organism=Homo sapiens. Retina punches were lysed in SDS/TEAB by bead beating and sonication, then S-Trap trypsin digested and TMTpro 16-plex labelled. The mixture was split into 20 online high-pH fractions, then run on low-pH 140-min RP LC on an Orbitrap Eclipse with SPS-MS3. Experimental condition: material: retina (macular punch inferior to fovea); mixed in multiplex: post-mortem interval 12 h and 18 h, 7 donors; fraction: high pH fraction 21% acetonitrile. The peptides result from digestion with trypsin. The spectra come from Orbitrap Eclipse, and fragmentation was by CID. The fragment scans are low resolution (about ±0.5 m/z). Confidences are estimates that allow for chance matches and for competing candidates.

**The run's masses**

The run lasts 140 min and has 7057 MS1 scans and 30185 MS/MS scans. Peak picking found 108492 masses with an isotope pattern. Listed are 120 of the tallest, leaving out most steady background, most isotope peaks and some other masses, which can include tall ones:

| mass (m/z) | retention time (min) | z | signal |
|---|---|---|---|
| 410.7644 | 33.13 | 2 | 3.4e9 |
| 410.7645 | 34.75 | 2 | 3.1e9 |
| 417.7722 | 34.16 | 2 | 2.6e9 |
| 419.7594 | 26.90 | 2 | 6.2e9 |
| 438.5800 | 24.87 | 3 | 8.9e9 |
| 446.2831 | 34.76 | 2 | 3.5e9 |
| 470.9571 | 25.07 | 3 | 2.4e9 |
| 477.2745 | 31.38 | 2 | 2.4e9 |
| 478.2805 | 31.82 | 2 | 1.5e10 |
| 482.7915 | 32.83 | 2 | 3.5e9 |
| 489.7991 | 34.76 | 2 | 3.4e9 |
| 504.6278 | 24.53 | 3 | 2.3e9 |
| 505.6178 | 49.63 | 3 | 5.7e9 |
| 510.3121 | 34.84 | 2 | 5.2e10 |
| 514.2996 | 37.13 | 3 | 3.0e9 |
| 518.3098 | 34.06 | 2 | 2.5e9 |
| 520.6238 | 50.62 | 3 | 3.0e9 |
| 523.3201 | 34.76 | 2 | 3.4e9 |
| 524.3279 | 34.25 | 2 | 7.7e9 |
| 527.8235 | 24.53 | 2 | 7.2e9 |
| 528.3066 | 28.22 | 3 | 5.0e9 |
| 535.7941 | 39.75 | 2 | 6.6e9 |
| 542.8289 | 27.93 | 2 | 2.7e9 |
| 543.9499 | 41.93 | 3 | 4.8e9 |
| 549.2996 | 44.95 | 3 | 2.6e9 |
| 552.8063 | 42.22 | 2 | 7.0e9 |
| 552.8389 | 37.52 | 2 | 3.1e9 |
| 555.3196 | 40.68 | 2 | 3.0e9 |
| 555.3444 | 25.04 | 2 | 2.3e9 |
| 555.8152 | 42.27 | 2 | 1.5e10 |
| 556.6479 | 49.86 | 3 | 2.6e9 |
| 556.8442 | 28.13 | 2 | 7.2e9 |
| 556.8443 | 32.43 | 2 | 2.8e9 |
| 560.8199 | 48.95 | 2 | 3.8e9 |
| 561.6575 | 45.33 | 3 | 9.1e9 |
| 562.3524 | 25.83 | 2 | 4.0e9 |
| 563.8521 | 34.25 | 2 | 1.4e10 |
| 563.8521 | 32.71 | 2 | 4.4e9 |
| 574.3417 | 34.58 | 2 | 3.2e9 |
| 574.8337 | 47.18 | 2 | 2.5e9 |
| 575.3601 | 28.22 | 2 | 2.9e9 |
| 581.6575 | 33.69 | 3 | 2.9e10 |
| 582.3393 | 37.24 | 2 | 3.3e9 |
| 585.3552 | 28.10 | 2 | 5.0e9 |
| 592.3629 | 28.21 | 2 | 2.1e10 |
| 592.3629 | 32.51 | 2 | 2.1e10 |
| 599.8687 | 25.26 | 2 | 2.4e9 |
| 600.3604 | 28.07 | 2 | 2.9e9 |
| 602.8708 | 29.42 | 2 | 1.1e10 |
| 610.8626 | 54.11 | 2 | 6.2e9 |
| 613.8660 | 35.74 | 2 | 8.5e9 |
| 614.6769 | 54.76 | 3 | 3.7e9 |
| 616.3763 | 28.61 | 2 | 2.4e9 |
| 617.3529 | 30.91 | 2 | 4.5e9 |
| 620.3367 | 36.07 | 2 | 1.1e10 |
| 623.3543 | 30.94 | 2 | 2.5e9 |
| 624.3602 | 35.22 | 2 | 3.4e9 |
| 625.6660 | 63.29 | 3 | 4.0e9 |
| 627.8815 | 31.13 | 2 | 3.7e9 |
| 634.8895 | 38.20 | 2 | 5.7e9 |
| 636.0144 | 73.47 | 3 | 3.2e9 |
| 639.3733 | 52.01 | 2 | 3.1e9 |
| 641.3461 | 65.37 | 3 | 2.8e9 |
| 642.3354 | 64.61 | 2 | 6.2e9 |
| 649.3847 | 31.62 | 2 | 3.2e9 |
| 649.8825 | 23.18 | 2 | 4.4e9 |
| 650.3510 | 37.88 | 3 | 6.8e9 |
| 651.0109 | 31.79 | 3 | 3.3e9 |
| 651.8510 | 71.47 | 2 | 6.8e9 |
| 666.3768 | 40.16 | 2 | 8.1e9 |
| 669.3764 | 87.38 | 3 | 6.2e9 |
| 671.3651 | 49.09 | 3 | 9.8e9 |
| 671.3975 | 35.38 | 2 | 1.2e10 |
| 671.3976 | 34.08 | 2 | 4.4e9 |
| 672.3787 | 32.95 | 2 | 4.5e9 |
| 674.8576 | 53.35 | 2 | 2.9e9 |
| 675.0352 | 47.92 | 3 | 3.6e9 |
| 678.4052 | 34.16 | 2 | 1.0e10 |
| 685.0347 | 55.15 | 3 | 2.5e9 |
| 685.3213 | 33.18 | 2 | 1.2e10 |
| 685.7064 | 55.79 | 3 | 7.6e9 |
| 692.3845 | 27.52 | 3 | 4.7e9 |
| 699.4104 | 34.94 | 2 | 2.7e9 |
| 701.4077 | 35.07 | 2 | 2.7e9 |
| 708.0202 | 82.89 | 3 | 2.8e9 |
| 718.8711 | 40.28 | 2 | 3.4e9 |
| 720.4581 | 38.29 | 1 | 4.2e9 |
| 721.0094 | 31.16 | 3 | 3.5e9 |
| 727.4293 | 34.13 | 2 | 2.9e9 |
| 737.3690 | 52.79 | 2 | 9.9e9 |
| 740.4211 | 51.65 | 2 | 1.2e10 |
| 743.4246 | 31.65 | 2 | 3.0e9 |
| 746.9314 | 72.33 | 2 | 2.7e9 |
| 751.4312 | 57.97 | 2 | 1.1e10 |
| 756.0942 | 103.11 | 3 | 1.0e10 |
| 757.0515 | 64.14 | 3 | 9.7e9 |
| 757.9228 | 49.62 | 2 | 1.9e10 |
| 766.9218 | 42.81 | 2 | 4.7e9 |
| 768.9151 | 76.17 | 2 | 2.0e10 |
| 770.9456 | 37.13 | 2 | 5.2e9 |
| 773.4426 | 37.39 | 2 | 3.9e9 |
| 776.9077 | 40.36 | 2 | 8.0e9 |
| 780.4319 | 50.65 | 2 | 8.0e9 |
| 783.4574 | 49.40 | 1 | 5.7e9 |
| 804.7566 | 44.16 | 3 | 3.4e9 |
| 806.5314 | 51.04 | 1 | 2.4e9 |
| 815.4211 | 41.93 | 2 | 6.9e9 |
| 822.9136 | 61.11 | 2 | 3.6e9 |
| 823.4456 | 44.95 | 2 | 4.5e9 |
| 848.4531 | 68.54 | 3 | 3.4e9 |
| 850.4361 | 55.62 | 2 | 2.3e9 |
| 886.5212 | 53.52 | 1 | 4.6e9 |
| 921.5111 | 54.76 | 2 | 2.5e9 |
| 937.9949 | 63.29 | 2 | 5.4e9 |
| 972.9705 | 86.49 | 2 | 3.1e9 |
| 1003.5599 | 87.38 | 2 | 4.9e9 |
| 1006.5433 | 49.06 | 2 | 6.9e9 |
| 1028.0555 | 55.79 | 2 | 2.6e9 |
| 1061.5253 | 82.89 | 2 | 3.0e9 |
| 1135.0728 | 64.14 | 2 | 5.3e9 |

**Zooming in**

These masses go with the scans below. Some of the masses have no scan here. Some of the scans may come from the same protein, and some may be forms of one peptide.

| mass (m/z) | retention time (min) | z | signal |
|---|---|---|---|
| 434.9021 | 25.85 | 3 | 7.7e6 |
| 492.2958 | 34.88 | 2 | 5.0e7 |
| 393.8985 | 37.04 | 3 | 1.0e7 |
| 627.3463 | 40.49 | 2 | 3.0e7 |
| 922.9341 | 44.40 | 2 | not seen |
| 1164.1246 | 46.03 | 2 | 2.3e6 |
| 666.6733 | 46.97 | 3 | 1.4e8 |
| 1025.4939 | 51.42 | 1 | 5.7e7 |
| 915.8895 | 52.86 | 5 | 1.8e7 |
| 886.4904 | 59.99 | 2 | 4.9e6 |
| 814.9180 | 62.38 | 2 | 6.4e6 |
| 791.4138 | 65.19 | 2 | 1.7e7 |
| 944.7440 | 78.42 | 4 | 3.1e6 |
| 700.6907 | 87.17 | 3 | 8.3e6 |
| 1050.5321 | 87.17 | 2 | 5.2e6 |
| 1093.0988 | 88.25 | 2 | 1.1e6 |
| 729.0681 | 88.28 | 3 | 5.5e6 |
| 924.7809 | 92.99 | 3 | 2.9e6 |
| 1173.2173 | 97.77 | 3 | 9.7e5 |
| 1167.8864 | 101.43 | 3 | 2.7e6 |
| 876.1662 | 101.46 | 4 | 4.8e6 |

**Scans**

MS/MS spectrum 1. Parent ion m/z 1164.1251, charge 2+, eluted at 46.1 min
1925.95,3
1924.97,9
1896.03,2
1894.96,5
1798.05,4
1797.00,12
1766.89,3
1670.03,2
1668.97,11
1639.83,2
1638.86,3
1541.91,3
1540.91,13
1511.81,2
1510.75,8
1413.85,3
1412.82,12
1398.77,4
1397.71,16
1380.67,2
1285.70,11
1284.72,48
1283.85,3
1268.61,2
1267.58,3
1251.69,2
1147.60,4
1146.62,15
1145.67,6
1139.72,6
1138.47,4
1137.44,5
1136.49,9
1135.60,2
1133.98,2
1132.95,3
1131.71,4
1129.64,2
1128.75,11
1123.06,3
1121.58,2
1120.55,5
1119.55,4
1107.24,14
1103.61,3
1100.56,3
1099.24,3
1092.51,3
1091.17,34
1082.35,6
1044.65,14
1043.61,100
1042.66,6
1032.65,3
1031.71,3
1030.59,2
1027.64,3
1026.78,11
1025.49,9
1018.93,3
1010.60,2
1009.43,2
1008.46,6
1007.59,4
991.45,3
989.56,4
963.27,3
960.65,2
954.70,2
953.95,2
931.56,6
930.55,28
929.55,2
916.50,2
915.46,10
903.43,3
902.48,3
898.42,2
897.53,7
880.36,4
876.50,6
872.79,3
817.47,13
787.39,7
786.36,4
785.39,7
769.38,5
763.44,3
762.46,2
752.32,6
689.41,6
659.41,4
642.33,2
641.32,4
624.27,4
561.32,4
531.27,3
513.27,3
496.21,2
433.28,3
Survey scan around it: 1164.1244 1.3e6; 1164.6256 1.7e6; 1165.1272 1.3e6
Peaks accounted for: b1 433.28; y4-H2O 513.27; y4 531.27; b2 561.32; y5-H2O 641.32; y5 659.41; b3 689.41; y6-H2O 769.38; y6 787.39; b4 817.47; y7-H2O 897.53; a5 902.48; y7 915.46; y7 isotope 916.50; b5 930.55; b5 isotope 931.56; y8-H2O or b6-H2O 1025.49; b6 1043.61; b6 isotope 1044.65; a7 1128.75; b7-NH3 1139.72; y10-NH3 1267.58; y10-NH3 isotope 1268.61; y10 1284.72; y10 isotope 1285.70; y11-NH3 1380.67; y11 1397.71; y11 isotope 1398.77; b9 1412.82; b9 isotope 1413.85; y12 1510.75; y12 isotope 1511.81; b10 1540.91; b10 isotope 1541.91; y13 1638.86; y13 isotope 1639.83; b11 1668.97; b11 isotope 1670.03; y14 1766.89; b12 1797.00; b12 isotope 1798.05; y15 1894.96; y15 isotope 1896.03; b13 1924.97; b13 isotope 1925.95
Candidate peptides:
1. (tmtpro)-QQQQLLIQQQQQQQQQ	secure, 99%
Source protein: Protein lin-7 homolog A (LIN7A, O14910)

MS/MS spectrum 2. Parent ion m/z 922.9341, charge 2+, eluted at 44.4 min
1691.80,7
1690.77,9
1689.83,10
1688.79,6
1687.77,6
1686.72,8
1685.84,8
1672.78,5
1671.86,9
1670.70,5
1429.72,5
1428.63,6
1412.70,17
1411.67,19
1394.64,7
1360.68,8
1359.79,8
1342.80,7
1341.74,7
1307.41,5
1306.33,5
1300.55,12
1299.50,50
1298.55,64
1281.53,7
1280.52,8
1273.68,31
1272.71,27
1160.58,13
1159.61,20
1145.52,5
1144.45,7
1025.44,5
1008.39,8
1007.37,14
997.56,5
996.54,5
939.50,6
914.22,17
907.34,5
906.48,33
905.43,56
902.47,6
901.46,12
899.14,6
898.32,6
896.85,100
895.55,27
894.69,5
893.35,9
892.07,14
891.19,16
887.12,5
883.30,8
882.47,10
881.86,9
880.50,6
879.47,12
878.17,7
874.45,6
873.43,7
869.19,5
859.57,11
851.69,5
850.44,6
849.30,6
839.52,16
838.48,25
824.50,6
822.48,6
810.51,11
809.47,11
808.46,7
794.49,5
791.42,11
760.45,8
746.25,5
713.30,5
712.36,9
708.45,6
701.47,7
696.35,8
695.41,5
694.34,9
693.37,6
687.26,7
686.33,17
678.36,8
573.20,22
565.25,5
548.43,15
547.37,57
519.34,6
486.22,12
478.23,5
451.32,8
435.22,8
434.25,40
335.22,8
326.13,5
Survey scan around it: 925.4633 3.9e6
Peaks accounted for: y2 326.13; b1 434.25; b1 isotope 435.22; y3 486.22; a2 519.34; b2 547.37; b2 isotope 548.43; y4 573.20; y5 686.33; y5 isotope 687.26; b4 701.47; b5 838.48; b5 isotope 839.52; y6 849.30; parent-H2O++ 914.22; b6 939.50; b7 996.54; y8 1007.37; y8 isotope 1008.39; y9 1144.45; y9 isotope 1145.52; b8 1159.61; b8 isotope 1160.58; b9 1272.71; y11-H2O 1280.52; y11 1298.55; y11 isotope 1299.50; b10-H2O 1341.74; b10 1359.79; b10 isotope 1360.68; y12-NH3 1394.64; y12 1411.67; y12 isotope 1412.70; b12 1670.70
Candidate peptides:
1. (tmtpro)-ELPGHTGYLSC(cam)C(triox)R	probable, 90%
Source protein: Guanine nucleotide-binding protein G(I)/G(S)/G(T) subunit beta-2 (GNB2, P62879) (or a close relative)

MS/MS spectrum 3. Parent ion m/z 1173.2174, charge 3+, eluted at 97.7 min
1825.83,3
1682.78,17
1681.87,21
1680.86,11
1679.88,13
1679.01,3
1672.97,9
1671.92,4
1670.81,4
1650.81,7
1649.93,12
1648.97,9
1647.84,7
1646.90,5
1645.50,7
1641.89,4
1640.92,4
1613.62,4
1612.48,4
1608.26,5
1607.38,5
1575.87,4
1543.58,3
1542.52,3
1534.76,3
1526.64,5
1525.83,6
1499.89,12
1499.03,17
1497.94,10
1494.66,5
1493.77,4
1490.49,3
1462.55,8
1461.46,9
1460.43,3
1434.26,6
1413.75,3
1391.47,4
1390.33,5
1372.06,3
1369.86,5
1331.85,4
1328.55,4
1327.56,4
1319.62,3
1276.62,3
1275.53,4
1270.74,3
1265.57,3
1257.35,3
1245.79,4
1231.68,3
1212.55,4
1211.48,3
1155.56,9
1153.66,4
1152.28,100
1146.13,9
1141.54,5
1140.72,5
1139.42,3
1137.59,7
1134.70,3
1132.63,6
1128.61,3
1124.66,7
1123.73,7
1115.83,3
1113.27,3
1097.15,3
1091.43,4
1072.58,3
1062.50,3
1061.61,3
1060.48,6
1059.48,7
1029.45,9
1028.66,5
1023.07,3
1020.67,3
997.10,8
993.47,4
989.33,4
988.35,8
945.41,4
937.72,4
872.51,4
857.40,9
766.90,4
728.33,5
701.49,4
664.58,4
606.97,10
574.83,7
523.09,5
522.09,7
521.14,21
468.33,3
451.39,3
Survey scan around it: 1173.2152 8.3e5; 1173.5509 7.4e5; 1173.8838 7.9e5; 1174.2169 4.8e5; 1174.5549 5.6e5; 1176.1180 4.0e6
Peaks accounted for: b1 468.33; y7++ 606.97; b3 728.33; b4 857.40; y12++ 872.51; b5 988.35; b5 isotope 989.33; y14++ 993.47; y15++ 1029.45; b6 1059.48; b6 isotope 1060.48; y7 1212.55; y20++ 1265.57; b8 1275.53; b8 isotope 1276.62; y8 1327.56; b20++ 1434.26; b10 1461.46; b10 isotope 1462.55; b21-H2O++ or b21-NH3++ 1499.03; y24++ 1525.83
Candidate peptides:
1. (tmtpro)-YMEEMADTADAIEMATLDK(tmtpro)EM(ox)AEER	secure, 98%
Source protein: Dynactin subunit 1 (DCTN1, Q14203)

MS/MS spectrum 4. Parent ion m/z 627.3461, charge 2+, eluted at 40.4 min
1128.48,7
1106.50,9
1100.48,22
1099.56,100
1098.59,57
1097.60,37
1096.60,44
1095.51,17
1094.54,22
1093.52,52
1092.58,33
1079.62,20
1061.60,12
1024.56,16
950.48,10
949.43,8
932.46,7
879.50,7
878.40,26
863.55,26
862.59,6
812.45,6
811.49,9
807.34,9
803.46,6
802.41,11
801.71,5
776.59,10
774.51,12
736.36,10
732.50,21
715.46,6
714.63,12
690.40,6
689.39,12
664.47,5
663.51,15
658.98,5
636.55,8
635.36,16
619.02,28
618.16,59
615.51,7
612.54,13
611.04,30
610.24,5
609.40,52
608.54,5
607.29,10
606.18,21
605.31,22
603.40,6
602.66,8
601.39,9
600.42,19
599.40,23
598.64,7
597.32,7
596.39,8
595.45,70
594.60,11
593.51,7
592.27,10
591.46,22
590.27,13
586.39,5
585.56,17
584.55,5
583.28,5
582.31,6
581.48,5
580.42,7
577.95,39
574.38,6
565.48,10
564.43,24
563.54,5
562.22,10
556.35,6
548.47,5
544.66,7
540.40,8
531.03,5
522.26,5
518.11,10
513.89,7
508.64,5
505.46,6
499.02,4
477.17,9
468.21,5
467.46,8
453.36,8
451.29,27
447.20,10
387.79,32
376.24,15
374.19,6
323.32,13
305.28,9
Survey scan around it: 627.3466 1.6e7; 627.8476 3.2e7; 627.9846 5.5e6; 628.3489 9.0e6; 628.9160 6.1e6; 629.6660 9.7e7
Peaks accounted for: y3-NH3 374.19; b1 376.24; b2 447.20; y4 522.26; a4 591.46; parent-H2O++ 618.16; y5 635.36; y5 isotope 636.55; b5 732.50; y6 736.36; y7 807.34; b6 863.55; y8 878.40; y8 isotope 879.50; b7-H2O 932.46; b7 950.48; b8-H2O 1061.60; b8 1079.62
Candidate peptides:
1. (tmtpro)-AAATLMSER	secure, 99%
Source protein: Band 3 anion transport protein (SLC4A1, P02730)

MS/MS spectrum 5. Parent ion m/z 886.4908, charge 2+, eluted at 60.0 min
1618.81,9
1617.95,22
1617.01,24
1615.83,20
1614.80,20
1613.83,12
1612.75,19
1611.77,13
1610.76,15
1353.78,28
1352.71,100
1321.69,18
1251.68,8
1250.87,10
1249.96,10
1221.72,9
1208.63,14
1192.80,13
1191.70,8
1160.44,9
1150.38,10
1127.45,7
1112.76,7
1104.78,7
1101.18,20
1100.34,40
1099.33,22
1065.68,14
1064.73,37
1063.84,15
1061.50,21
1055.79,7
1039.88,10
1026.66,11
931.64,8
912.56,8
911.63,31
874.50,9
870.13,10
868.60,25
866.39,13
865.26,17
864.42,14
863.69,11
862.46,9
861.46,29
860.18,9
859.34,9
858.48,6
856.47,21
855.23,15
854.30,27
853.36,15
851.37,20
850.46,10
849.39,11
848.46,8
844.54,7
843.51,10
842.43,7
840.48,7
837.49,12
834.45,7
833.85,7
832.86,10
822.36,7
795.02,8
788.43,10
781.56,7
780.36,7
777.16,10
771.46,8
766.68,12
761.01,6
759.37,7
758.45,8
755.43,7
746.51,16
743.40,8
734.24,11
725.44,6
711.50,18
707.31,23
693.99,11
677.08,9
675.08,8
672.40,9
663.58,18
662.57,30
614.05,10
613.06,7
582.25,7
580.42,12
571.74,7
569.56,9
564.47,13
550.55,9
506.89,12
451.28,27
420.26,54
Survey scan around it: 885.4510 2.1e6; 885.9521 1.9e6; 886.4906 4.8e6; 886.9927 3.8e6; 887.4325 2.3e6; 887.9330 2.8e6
Peaks accounted for: b1 420.26; y1 451.28; y2 564.47; y9++ 677.08; y3 711.50; b4 746.51; y4 840.48; b5-H2O 843.51; b5 861.46; b5 isotope 862.46; y5 911.63; y5 isotope 912.56; y6 1026.66; b7 1061.50; b8 1208.63; b9 1321.69; y9 1352.71; y9 isotope 1353.78
Candidate peptides:
1. (tmtpro)-DPTQDAEFLK(tmtpro)	secure, 99%
Source protein: Paraneoplastic antigen-like protein 8A (PNMA8A, Q86V59)

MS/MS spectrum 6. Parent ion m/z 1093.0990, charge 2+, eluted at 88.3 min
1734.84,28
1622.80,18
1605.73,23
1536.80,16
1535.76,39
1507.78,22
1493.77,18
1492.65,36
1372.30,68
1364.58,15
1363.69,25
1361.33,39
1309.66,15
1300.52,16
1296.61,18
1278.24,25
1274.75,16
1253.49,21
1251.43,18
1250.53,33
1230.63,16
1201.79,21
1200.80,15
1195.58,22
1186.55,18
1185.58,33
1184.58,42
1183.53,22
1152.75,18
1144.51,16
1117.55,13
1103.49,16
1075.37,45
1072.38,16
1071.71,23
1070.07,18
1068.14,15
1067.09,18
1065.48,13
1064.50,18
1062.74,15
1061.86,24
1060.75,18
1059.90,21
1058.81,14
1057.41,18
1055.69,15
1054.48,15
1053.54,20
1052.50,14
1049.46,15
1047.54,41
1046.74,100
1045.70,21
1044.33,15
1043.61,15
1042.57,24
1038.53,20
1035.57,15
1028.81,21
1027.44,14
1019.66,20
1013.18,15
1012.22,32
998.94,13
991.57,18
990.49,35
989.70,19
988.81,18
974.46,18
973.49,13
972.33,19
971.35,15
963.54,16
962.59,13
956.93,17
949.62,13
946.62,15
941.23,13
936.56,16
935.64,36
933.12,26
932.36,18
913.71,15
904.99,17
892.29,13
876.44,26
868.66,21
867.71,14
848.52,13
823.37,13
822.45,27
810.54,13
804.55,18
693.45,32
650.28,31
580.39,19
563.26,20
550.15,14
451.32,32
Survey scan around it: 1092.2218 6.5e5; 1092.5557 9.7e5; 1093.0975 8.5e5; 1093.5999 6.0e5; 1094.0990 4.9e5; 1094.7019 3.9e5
Peaks accounted for: y1 451.32; b2 563.26; y2 580.39; b3 650.28; y3 693.45; y4 822.45; y4 isotope 823.37; b5 876.44; y5 935.64; y5 isotope 936.56; b6-H2O 972.33; b6-H2O isotope 973.49; b6 990.49; b6 isotope 991.57; b7 1103.49; y7 1195.58; b8 1250.53; b8 isotope 1251.43; y8 1309.66; b9 1363.69; b9 isotope 1364.58; b10 1492.65; b10 isotope 1493.77; y10 1535.76; y10 isotope 1536.80; b11 1605.73; y11 1622.80; b12 1734.84
Candidate peptides:
1. (tmtpro)-EESPENLFLELEK(tmtpro)	secure, 99%
Source protein: Protein virilizer homolog (VIRMA, Q69YN4)

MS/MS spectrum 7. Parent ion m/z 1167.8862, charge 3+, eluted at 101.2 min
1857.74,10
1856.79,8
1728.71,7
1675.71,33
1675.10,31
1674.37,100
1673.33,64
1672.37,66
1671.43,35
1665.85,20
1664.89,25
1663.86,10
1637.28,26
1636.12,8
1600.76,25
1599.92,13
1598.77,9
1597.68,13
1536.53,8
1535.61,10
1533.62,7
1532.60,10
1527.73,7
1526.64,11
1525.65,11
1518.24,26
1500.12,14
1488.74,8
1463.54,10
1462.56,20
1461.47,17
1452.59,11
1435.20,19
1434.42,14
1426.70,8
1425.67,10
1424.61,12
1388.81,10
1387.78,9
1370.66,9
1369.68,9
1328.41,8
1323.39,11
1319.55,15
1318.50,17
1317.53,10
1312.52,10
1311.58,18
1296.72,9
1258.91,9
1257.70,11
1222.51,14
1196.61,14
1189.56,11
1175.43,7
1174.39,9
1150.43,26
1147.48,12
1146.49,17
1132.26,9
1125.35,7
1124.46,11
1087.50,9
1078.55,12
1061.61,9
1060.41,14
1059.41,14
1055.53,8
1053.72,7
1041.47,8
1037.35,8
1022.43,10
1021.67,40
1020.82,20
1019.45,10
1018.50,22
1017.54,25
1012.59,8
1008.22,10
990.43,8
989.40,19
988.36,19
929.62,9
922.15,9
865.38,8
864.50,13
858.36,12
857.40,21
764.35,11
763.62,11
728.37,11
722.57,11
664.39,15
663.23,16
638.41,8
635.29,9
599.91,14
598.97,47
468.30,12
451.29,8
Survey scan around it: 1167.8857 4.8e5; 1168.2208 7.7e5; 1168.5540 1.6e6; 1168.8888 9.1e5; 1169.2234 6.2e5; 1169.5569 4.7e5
Relative to scan 3, this peptide measures about 15.99 Da lighter. Shared peaks include that scan's b1, b3, b4, b5, b6, b10 and b20++. Moved by the same mass, divided by the ion's charge: scan 3's y7 to 1196.61, y8 to 1311.58, y12++ to 864.50, y20++ to 1257.70.
Peaks accounted for: b1 468.30; y7++ or b2 598.97; y5 635.29; b8++ 638.41; b3 728.37; y6 764.35; b4 857.40; b4 isotope 858.36; y12++ 864.50; b5 988.36; y15++ 1020.82; b6-H2O 1041.47; b6 1059.41; y16++ 1078.55; b7 1174.39; b7 isotope 1175.43; y7 1196.61; y19++ 1222.51; y20++ 1257.70; y8 1311.58; y8 isotope 1312.52; y21++ 1323.39; b9-H2O 1328.41; b19++ 1369.68; y22++ 1387.78; y9 1424.61; y9 isotope 1425.67; b20++ 1434.42; y23++ 1452.59; b10 1461.47; b21++ 1500.12; y10 1525.65; y10 isotope 1526.64; b11 1532.60; b11 isotope 1533.62; b23++ 1599.92; y13 1856.79; y13 isotope 1857.74
Candidate peptides:
1. (tmtpro)-YMEEMADTADAIEMATLDK(tmtpro)EMAEER	secure, 99%
Source protein: Dynactin subunit 1 (DCTN1, Q14203)

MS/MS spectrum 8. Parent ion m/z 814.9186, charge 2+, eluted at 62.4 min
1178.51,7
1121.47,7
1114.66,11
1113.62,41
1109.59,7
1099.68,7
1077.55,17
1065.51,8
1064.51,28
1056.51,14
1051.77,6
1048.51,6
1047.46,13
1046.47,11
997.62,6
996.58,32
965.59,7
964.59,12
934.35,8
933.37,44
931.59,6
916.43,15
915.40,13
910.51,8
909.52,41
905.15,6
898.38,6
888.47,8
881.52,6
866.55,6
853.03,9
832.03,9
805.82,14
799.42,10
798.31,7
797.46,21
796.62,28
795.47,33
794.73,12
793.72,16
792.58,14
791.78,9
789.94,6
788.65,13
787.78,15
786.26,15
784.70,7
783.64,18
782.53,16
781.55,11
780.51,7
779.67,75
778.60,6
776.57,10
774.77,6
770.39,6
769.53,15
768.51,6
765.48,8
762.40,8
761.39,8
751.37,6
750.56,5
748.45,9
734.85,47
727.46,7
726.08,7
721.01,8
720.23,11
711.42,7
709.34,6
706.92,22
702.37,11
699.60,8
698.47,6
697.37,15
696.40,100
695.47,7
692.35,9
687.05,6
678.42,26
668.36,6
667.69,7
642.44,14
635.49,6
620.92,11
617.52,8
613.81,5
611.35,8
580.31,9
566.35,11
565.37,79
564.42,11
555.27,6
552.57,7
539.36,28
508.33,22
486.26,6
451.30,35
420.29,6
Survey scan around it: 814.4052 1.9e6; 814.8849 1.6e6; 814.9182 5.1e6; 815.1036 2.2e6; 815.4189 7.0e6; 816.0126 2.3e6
Peaks accounted for: y1 451.30; y2 508.33; b6-H2O 555.27; y3 565.37; y3 isotope 566.35; y9++ 613.81; y10++ 642.44; y4-H2O 678.42; a7 692.35; y4 696.40; y4 isotope 697.37; b7-H2O 702.37; y11++ 706.92; b7 720.23; y5 795.47; parent-H2O++ 805.82; y6 909.52; y6 isotope 910.51; b9-H2O 915.40; b9-NH3 916.43; b9 933.37; b9 isotope 934.35; b10-H2O 1046.47; b10-NH3 1047.46; b10-NH3 isotope 1048.51; y7 1056.51; b10 1064.51; b10 isotope 1065.51; y8 1113.62; y8 isotope 1114.66; b11 1121.47; b12 1178.51
Candidate peptides:
1. TDEGLGFNVMGGK(tmtpro)	secure, 99%
Source protein: Protein lin-7 homolog A (LIN7A, O14910)

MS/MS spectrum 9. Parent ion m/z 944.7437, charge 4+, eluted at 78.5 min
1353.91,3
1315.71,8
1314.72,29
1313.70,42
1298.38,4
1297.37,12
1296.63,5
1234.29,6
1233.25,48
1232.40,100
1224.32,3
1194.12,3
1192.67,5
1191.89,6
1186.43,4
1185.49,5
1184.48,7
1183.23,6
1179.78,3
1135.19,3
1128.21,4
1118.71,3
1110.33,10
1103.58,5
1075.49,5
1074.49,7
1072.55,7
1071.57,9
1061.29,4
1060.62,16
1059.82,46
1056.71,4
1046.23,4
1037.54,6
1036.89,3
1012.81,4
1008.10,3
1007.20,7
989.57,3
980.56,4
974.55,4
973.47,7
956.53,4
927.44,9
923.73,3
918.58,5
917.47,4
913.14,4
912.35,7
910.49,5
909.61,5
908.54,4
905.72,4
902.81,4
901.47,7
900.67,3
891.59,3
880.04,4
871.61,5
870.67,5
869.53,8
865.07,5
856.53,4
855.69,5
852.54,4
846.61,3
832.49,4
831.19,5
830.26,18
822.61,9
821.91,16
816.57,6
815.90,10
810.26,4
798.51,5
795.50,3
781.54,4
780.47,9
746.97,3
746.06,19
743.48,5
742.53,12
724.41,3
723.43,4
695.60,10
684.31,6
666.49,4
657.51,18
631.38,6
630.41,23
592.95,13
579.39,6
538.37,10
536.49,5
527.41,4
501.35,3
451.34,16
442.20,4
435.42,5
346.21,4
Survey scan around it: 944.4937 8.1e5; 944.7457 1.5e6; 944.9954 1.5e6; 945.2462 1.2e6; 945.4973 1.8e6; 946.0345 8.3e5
Peaks accounted for: y1 451.34; b2 501.35; y2 538.37; b9++ 592.95; b3 630.41; b3 isotope 631.38; b10++ 657.51; y3 666.49; y11++ 695.60; y4 723.43; y12++ 746.06; y5 780.47; y5 isotope 781.54; b5 798.51; b6 869.53; b6 isotope 870.67; y6 908.54; b7 956.53; y18++ 1059.82; b8 1071.57; b8 isotope 1072.55; y19++ 1110.33; y21++ 1232.40; b10 1313.70; b10 isotope 1314.72
Candidate peptides:
1. (tmtpro)-PVEPAASDLEPFTPTDQSVTPEAIAQGGQSK(tmtpro)	secure, 99%
Source protein: Mediator of DNA damage checkpoint protein 1 (MDC1, Q14676)

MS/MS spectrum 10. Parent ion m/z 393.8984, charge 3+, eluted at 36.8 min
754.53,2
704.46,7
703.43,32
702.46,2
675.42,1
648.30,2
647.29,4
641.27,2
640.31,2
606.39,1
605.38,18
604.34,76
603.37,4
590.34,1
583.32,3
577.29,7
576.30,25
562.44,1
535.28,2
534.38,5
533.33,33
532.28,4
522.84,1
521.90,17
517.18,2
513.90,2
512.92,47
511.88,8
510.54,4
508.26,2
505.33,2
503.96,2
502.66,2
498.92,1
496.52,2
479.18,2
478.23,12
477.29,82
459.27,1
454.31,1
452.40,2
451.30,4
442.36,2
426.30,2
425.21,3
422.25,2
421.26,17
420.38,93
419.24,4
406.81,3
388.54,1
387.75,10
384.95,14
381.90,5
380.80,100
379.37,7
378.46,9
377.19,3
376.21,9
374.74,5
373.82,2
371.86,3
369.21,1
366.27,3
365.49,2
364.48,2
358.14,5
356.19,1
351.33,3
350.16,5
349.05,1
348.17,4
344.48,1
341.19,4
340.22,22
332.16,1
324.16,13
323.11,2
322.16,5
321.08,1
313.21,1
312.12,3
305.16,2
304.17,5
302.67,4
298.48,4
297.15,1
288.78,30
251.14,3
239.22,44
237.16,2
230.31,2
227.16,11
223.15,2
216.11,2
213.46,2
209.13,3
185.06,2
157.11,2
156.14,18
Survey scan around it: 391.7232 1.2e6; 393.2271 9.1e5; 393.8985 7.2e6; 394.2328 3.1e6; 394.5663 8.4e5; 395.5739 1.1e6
Peaks accounted for: y1 156.14; y2-H2O 209.13; y2 227.16; y4++ 239.22; y5++ 288.78; y3-H2O 322.16; y6++ 324.16; y3 340.22; y7++ 380.80; b1 420.38; b1 isotope 421.26; y4 or b6++ 477.29; b7++ 512.92; b2 533.33; b2 isotope 534.38; y5 576.30; y5 isotope 577.29; b3 604.34; b3 isotope 605.38; y6 647.29; y6 isotope 648.30; b4 703.43; b4 isotope 704.46
Candidate peptides:
1. (tmtpro)-DLAVHIAH	secure, 99%
Source protein: Alanyl-tRNA editing protein Aarsd1 (AARSD1, Q9BTE6)

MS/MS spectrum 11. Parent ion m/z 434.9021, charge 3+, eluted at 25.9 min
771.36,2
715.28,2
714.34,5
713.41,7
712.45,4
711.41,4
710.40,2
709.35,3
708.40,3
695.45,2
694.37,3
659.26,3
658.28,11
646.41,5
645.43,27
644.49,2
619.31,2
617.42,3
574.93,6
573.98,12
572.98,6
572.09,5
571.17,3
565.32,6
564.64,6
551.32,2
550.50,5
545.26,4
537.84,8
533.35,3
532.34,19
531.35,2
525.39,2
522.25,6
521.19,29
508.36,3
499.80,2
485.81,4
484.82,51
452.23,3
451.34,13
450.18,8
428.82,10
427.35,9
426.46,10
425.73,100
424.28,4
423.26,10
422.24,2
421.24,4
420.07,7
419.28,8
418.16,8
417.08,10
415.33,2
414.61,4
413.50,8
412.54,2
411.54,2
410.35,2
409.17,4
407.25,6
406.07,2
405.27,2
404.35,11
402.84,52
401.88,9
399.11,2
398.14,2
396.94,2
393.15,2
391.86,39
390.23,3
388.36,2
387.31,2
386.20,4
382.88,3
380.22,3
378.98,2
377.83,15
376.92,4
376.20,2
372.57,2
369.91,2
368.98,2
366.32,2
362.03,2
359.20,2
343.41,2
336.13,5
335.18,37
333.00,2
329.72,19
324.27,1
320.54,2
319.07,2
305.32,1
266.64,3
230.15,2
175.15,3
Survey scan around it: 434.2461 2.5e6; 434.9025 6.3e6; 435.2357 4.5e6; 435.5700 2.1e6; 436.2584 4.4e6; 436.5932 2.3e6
Peaks accounted for: y1 175.15; y5++ 329.72; y2 335.18; y6++ 386.20; b4++ 391.86; b1 404.35; b1 isotope 405.27; y3 450.18; b6++ 484.82; y4 521.19; y4 isotope 522.25; b2 532.34; b2 isotope 533.35; a3 617.42; b3 645.43; b3 isotope 646.41; y5 658.28; y5 isotope 659.26
Candidate peptides:
1. (tmtpro)-VQIHAN(deam)C(cam)R	secure, 99%
Source protein: Cilia- and flagella-associated protein 20 (CFAP20, Q9Y6A4)

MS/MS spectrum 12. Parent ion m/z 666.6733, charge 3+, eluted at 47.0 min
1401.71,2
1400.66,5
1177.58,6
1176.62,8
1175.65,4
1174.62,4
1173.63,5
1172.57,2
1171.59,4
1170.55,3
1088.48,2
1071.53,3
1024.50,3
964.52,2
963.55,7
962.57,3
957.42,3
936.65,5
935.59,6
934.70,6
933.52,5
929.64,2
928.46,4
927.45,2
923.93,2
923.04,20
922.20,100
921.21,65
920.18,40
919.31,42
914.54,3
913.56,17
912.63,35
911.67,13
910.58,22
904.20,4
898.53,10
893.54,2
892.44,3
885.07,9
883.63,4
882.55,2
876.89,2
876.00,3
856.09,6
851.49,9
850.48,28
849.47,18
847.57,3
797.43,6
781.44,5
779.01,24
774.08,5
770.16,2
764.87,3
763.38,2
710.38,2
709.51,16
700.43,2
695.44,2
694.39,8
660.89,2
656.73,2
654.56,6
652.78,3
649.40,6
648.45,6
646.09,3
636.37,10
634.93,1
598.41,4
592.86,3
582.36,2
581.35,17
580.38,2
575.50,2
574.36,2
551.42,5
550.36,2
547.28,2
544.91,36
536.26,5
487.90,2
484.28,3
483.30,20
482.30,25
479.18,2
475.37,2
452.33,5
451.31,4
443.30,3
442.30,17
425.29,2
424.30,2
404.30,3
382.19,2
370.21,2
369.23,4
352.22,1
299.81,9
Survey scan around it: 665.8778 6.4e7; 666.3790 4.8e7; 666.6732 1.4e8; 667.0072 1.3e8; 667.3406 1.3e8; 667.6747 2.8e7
Peaks accounted for: y5++ 299.81; y4 442.30; y4 isotope 443.30; b1 452.33; y9++ 544.91; y5-H2O 580.38; b2 581.35; b2 isotope 582.36; b7++ 592.86; y5 598.41; b8++ 636.37; y11++ 652.78; b3 694.39; b3 isotope 695.44; y12++ or y6-H2O 709.51; y13++ 774.08; b10++ 779.01; b4 781.44; b12++ 856.09; b5 910.58; b5 isotope 911.67; b13++ 912.63; b6 1024.50; b9 1400.66; b9 isotope 1401.71
Candidate peptides:
1. (tmtpro)-FELSENC(cam)SERPGLR	secure, 99%
Source protein: Dynactin subunit 1 (DCTN1, Q14203)

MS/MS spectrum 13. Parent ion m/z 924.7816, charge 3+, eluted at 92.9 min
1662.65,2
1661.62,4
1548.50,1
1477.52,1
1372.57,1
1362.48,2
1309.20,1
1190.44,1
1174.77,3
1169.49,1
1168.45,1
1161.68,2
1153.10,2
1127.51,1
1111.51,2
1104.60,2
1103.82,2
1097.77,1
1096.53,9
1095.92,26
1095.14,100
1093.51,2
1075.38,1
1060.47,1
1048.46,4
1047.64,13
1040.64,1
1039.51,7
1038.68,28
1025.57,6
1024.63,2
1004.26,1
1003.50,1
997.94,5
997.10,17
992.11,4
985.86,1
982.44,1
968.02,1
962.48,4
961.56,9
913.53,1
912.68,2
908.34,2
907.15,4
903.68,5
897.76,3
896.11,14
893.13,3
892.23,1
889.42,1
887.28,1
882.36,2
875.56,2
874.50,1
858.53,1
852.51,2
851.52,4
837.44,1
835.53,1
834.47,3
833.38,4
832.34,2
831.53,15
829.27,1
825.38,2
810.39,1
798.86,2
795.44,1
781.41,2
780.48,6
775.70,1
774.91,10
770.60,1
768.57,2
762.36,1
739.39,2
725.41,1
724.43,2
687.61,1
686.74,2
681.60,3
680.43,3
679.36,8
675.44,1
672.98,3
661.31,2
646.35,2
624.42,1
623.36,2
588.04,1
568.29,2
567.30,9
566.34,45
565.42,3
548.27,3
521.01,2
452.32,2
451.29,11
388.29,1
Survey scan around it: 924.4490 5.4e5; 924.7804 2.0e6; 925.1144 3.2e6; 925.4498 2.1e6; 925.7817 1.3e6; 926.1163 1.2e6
Peaks accounted for: y1 451.29; y1 isotope 452.32; y2-H2O 548.27; y2 566.34; y2 isotope 567.30; b9-H2O++ 672.98; y3 679.36; y3 isotope 680.43; b10++ 739.39; b11++ 774.91; y4 780.48; y4 isotope 781.41; b12++ 831.53; y5 851.52; y5 isotope 852.51; b13++ 896.11; b14++ 961.56; b15++ 997.10; b16-H2O++ 1038.68; b16++ 1047.64; b17-H2O++ 1095.14; b18++ 1161.68; b12 1661.62; b12 isotope 1662.65
Candidate peptides:
1. (tmtpro)-YM(ox)EEMADTADAIEMATLDK(tmtpro)	uncertain, 60%
2. (tmtpro)-YMEEM(ox)ADTADAIEMATLDK(tmtpro)	uncertain, 40%
Source protein: Dynactin subunit 1 (DCTN1, Q14203)

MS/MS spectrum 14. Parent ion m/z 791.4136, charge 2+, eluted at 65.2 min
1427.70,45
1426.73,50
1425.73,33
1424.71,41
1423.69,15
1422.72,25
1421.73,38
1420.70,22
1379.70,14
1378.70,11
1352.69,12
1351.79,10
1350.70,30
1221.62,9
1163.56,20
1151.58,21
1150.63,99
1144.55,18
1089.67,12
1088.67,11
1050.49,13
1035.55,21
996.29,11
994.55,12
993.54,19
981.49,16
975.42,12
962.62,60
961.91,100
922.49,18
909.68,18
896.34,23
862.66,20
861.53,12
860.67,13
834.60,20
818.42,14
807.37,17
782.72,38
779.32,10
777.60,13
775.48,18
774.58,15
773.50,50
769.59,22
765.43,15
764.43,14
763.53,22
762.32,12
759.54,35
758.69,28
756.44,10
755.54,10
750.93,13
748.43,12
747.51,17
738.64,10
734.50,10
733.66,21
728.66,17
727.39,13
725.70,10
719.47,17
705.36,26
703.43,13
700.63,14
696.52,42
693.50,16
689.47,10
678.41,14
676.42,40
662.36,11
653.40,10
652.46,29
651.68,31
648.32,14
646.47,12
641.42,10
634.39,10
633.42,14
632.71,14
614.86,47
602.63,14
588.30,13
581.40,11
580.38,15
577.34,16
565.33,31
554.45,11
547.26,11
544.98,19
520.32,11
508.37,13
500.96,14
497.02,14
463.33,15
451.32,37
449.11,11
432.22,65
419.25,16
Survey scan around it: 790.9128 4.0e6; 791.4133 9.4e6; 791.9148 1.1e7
Peaks accounted for: b1 419.25; y4 432.22; y5 547.26; b3 646.47; a4 747.51; b4 775.48; parent-H2O++ 782.72; y7 807.37; b5 922.49; b6 1035.55; y9 1050.49; b7 1150.63; b7 isotope 1151.58; y10 1163.56; b8 1221.62; b9 1350.70; b9 isotope 1351.79
Candidate peptides:
1. (tmtpro)-NLNEFLDAEGR	probable, 90%
Source protein: Paraneoplastic antigen-like protein 8A (PNMA8A, Q86V59)

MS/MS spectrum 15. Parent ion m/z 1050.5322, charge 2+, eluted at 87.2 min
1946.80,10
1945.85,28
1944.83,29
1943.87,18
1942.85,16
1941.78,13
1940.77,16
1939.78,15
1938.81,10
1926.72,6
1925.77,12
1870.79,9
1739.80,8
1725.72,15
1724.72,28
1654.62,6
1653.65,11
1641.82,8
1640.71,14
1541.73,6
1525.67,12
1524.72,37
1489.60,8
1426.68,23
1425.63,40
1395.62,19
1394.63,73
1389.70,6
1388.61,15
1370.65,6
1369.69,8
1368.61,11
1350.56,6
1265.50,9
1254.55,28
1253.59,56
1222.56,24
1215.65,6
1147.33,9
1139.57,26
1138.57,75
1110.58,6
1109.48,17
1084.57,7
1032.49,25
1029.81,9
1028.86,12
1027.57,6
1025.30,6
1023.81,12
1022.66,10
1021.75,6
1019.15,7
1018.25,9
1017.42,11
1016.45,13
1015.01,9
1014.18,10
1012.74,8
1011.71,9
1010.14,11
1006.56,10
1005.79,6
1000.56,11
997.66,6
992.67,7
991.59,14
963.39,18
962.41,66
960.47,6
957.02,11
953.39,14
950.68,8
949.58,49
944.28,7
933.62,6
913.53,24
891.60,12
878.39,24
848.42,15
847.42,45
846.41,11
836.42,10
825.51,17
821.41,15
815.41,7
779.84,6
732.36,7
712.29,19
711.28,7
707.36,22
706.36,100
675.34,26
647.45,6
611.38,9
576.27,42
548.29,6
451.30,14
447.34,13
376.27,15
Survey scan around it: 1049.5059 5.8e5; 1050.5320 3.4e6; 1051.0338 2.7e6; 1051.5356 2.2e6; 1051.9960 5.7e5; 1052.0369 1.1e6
Peaks accounted for: b1 376.27; b2 447.34; a3 548.29; b3 576.27; a4 647.45; b4 675.34; y6 706.36; y6 isotope 707.36; b5 732.36; y7 821.41; b6 847.42; b6 isotope 848.42; y8 878.39; b7-H2O 944.28; b7 962.41; b7 isotope 963.39; y9 991.59; y9 isotope 992.67; b8 1109.48; b8 isotope 1110.58; y10 1138.57; y10 isotope 1139.57; b9 1222.56; y11 1253.59; y11 isotope 1254.55; y12-H2O 1350.56; y12 1368.61; y12 isotope 1369.69; b11 1394.63; b11 isotope 1395.62; y13 1425.63; y13 isotope 1426.68; y14 1524.72; y14 isotope 1525.67; b12 1541.73; b13 1640.71; b13 isotope 1641.82; y15 1653.65; y15 isotope 1654.62; y16 1724.72; y16 isotope 1725.72; b14 1739.80; b16 1925.77; b16 isotope 1926.72
Candidate peptides:
1. (tmtpro)-AAEVGDDFLGDFVVGER	secure, 99%
Source protein: CAP-Gly domain-containing linker protein 2 (CLIP2, Q9UDT6)

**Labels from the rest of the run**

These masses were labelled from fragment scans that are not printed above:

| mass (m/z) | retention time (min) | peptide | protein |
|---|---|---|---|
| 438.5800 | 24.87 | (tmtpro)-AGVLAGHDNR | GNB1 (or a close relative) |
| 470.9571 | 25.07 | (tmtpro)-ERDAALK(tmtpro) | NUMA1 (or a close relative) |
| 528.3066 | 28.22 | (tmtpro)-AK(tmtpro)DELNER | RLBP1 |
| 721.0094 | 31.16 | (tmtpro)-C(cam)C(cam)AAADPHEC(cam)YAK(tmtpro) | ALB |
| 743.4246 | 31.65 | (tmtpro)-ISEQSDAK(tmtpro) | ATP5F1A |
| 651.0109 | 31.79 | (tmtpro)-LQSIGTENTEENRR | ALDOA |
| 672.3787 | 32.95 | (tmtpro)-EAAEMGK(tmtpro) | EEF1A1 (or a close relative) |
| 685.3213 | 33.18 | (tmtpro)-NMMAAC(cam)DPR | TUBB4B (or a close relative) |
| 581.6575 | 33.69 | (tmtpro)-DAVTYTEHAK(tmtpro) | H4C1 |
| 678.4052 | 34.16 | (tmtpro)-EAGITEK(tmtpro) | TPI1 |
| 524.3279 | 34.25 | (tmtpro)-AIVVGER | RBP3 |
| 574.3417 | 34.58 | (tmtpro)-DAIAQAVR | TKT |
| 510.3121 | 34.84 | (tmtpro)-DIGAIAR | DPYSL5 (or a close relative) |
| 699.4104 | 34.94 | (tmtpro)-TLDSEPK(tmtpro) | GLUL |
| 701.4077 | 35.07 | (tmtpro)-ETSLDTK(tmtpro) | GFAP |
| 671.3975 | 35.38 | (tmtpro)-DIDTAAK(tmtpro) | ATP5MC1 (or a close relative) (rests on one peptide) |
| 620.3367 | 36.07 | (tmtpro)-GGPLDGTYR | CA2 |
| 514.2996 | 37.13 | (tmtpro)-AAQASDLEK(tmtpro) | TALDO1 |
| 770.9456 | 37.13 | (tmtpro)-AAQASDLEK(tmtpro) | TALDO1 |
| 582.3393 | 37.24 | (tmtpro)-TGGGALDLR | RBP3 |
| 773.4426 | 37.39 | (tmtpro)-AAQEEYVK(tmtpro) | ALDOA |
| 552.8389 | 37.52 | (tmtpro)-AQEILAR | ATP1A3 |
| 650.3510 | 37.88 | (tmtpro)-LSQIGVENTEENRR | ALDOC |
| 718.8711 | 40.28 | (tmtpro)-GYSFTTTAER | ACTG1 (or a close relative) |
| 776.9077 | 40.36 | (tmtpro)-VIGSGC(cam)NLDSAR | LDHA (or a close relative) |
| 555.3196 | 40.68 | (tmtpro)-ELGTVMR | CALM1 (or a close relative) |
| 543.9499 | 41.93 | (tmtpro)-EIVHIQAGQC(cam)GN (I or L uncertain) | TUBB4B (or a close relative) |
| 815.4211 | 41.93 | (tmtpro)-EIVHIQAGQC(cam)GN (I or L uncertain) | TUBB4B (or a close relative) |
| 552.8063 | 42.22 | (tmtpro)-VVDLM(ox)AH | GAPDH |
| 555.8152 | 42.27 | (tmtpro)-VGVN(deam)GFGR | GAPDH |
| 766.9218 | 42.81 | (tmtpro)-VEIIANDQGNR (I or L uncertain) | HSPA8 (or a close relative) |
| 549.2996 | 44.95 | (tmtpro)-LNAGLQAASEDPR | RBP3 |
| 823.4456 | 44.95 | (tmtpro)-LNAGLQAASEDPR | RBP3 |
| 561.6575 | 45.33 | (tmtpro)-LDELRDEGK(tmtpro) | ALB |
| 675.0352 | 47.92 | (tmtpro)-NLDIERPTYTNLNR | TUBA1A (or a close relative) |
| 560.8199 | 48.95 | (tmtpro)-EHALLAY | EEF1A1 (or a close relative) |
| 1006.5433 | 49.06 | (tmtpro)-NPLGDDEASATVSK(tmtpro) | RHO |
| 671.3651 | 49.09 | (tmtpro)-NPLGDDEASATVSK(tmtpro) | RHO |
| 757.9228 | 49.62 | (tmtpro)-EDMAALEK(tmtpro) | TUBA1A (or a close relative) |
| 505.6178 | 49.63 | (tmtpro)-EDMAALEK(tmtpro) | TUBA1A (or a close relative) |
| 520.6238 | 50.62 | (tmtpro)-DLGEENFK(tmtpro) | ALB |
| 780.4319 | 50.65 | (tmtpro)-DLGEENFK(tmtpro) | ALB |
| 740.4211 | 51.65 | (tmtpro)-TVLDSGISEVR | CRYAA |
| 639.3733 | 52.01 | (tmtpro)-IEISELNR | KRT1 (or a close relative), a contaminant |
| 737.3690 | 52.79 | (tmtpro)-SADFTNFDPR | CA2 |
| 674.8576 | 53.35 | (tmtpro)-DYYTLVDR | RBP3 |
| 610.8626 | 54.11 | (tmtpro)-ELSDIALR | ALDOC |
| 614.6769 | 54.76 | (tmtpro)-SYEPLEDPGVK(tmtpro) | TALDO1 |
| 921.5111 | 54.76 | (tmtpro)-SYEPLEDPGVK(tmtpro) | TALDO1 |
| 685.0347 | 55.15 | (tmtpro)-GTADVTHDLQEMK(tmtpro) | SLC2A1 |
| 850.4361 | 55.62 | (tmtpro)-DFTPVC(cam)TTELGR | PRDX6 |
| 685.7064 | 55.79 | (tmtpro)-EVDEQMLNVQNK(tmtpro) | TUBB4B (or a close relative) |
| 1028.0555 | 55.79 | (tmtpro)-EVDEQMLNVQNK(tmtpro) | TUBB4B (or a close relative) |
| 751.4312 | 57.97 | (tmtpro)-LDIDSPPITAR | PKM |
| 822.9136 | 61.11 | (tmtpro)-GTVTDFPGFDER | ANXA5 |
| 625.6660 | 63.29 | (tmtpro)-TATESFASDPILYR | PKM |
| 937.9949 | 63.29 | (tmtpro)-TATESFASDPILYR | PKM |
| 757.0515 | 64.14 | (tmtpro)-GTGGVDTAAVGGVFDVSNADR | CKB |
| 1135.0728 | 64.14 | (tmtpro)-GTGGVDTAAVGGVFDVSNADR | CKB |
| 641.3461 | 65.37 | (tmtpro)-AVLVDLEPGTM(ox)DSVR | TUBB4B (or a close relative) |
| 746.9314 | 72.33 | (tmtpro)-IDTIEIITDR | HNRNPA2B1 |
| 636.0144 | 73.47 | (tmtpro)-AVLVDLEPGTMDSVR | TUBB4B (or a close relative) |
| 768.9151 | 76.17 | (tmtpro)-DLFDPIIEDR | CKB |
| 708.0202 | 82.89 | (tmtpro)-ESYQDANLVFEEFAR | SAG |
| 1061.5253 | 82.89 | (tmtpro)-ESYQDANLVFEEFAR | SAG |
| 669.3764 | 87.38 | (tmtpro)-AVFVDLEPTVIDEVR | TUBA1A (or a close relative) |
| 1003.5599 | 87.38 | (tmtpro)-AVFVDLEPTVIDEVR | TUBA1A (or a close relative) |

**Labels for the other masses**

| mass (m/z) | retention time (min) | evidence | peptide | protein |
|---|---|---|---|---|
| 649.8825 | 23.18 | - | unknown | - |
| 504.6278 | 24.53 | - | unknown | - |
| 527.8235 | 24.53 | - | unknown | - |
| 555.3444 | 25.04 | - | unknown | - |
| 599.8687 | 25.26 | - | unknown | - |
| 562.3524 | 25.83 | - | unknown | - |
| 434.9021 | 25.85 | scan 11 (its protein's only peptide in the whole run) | (tmtpro)-VQIHAN(deam)C(cam)R | CFAP20 (rests on one peptide) |
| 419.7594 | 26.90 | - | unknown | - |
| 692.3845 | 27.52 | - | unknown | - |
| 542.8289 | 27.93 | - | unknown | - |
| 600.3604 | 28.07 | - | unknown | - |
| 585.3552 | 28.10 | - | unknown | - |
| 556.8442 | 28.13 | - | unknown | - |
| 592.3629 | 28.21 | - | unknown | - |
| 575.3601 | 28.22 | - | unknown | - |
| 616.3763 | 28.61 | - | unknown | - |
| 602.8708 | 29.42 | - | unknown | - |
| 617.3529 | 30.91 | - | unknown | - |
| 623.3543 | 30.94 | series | probably a PEG-type polymer or detergent, in a series 44.026 Da apart in neutral mass | - |
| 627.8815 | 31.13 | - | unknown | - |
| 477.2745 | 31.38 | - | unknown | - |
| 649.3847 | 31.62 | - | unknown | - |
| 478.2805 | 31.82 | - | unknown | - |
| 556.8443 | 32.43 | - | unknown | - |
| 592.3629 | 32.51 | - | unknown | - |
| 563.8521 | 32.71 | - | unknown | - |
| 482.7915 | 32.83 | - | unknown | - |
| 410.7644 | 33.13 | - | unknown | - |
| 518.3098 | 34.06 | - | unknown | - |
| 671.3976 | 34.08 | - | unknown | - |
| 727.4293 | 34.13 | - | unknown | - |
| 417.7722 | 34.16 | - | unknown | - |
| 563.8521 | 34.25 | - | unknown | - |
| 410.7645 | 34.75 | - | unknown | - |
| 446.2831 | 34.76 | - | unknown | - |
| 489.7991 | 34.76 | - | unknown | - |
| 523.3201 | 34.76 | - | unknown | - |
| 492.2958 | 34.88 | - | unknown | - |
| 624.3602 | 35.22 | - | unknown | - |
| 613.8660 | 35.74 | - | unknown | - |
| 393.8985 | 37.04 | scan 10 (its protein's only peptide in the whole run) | (tmtpro)-DLAVHIAH | AARSD1 (rests on one peptide) |
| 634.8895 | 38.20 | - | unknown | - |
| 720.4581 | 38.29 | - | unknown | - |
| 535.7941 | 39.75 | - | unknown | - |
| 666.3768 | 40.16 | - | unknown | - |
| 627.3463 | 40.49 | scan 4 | (tmtpro)-AAATLMSER | SLC4A1 |
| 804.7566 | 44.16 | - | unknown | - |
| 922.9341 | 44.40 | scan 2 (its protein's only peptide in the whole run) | (tmtpro)-ELPGHTGYLSC(cam)C(triox)R | GNB2 (or a close relative) (rests on one peptide) |
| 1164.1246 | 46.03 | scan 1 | (tmtpro)-QQQQLLIQQQQQQQQQ | LIN7A |
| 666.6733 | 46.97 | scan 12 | (tmtpro)-FELSENC(cam)SERPGLR | DCTN1 |
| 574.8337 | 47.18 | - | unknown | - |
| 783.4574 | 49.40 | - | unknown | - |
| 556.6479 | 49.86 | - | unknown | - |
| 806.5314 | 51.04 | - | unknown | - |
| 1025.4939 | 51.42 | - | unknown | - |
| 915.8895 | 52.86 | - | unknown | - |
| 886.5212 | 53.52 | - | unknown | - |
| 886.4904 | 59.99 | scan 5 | (tmtpro)-DPTQDAEFLK(tmtpro) | PNMA8A |
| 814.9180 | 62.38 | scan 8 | TDEGLGFNVMGGK(tmtpro) | LIN7A |
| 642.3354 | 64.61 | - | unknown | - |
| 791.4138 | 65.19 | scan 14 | (tmtpro)-NLNEFLDAEGR | PNMA8A |
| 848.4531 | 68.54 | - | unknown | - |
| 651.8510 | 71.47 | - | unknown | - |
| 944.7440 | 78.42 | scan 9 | (tmtpro)-PVEPAASDLEPFTPTDQSVTPEAIAQGGQSK(tmtpro) | MDC1 |
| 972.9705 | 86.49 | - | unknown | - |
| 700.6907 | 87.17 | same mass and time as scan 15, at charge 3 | (tmtpro)-AAEVGDDFLGDFVVGER | CLIP2 |
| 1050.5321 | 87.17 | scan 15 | (tmtpro)-AAEVGDDFLGDFVVGER | CLIP2 |
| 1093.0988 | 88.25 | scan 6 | (tmtpro)-EESPENLFLELEK(tmtpro) | VIRMA |
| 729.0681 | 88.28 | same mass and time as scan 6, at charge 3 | (tmtpro)-EESPENLFLELEK(tmtpro) | VIRMA |
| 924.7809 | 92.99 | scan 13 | (tmtpro)-YM(ox)EEMADTADAIEMATLDK(tmtpro) (site uncertain) | DCTN1 |
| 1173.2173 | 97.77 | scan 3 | (tmtpro)-YMEEMADTADAIEMATLDK(tmtpro)EM(ox)AEER | DCTN1 |
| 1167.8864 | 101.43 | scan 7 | (tmtpro)-YMEEMADTADAIEMATLDK(tmtpro)EMAEER | DCTN1 |
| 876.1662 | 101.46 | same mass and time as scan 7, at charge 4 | (tmtpro)-YMEEMADTADAIEMATLDK(tmtpro)EMAEER | DCTN1 |
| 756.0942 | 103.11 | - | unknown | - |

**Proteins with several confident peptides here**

- Scans 1 and 8: 2 peptides of Protein lin-7 homolog A (LIN7A, O14910). These scans cover residues 114-126 and 210-225 of its 233 residues.
- Scans 3, 7, 12 and 13: 3 peptides of Dynactin subunit 1 (DCTN1, Q14203). These scans cover residues 293-317 and 630-643 of its 1278 residues.
- Scans 5 and 14: 2 peptides of Paraneoplastic antigen-like protein 8A (PNMA8A, Q86V59). These scans cover residues 99-119 of its 439 residues.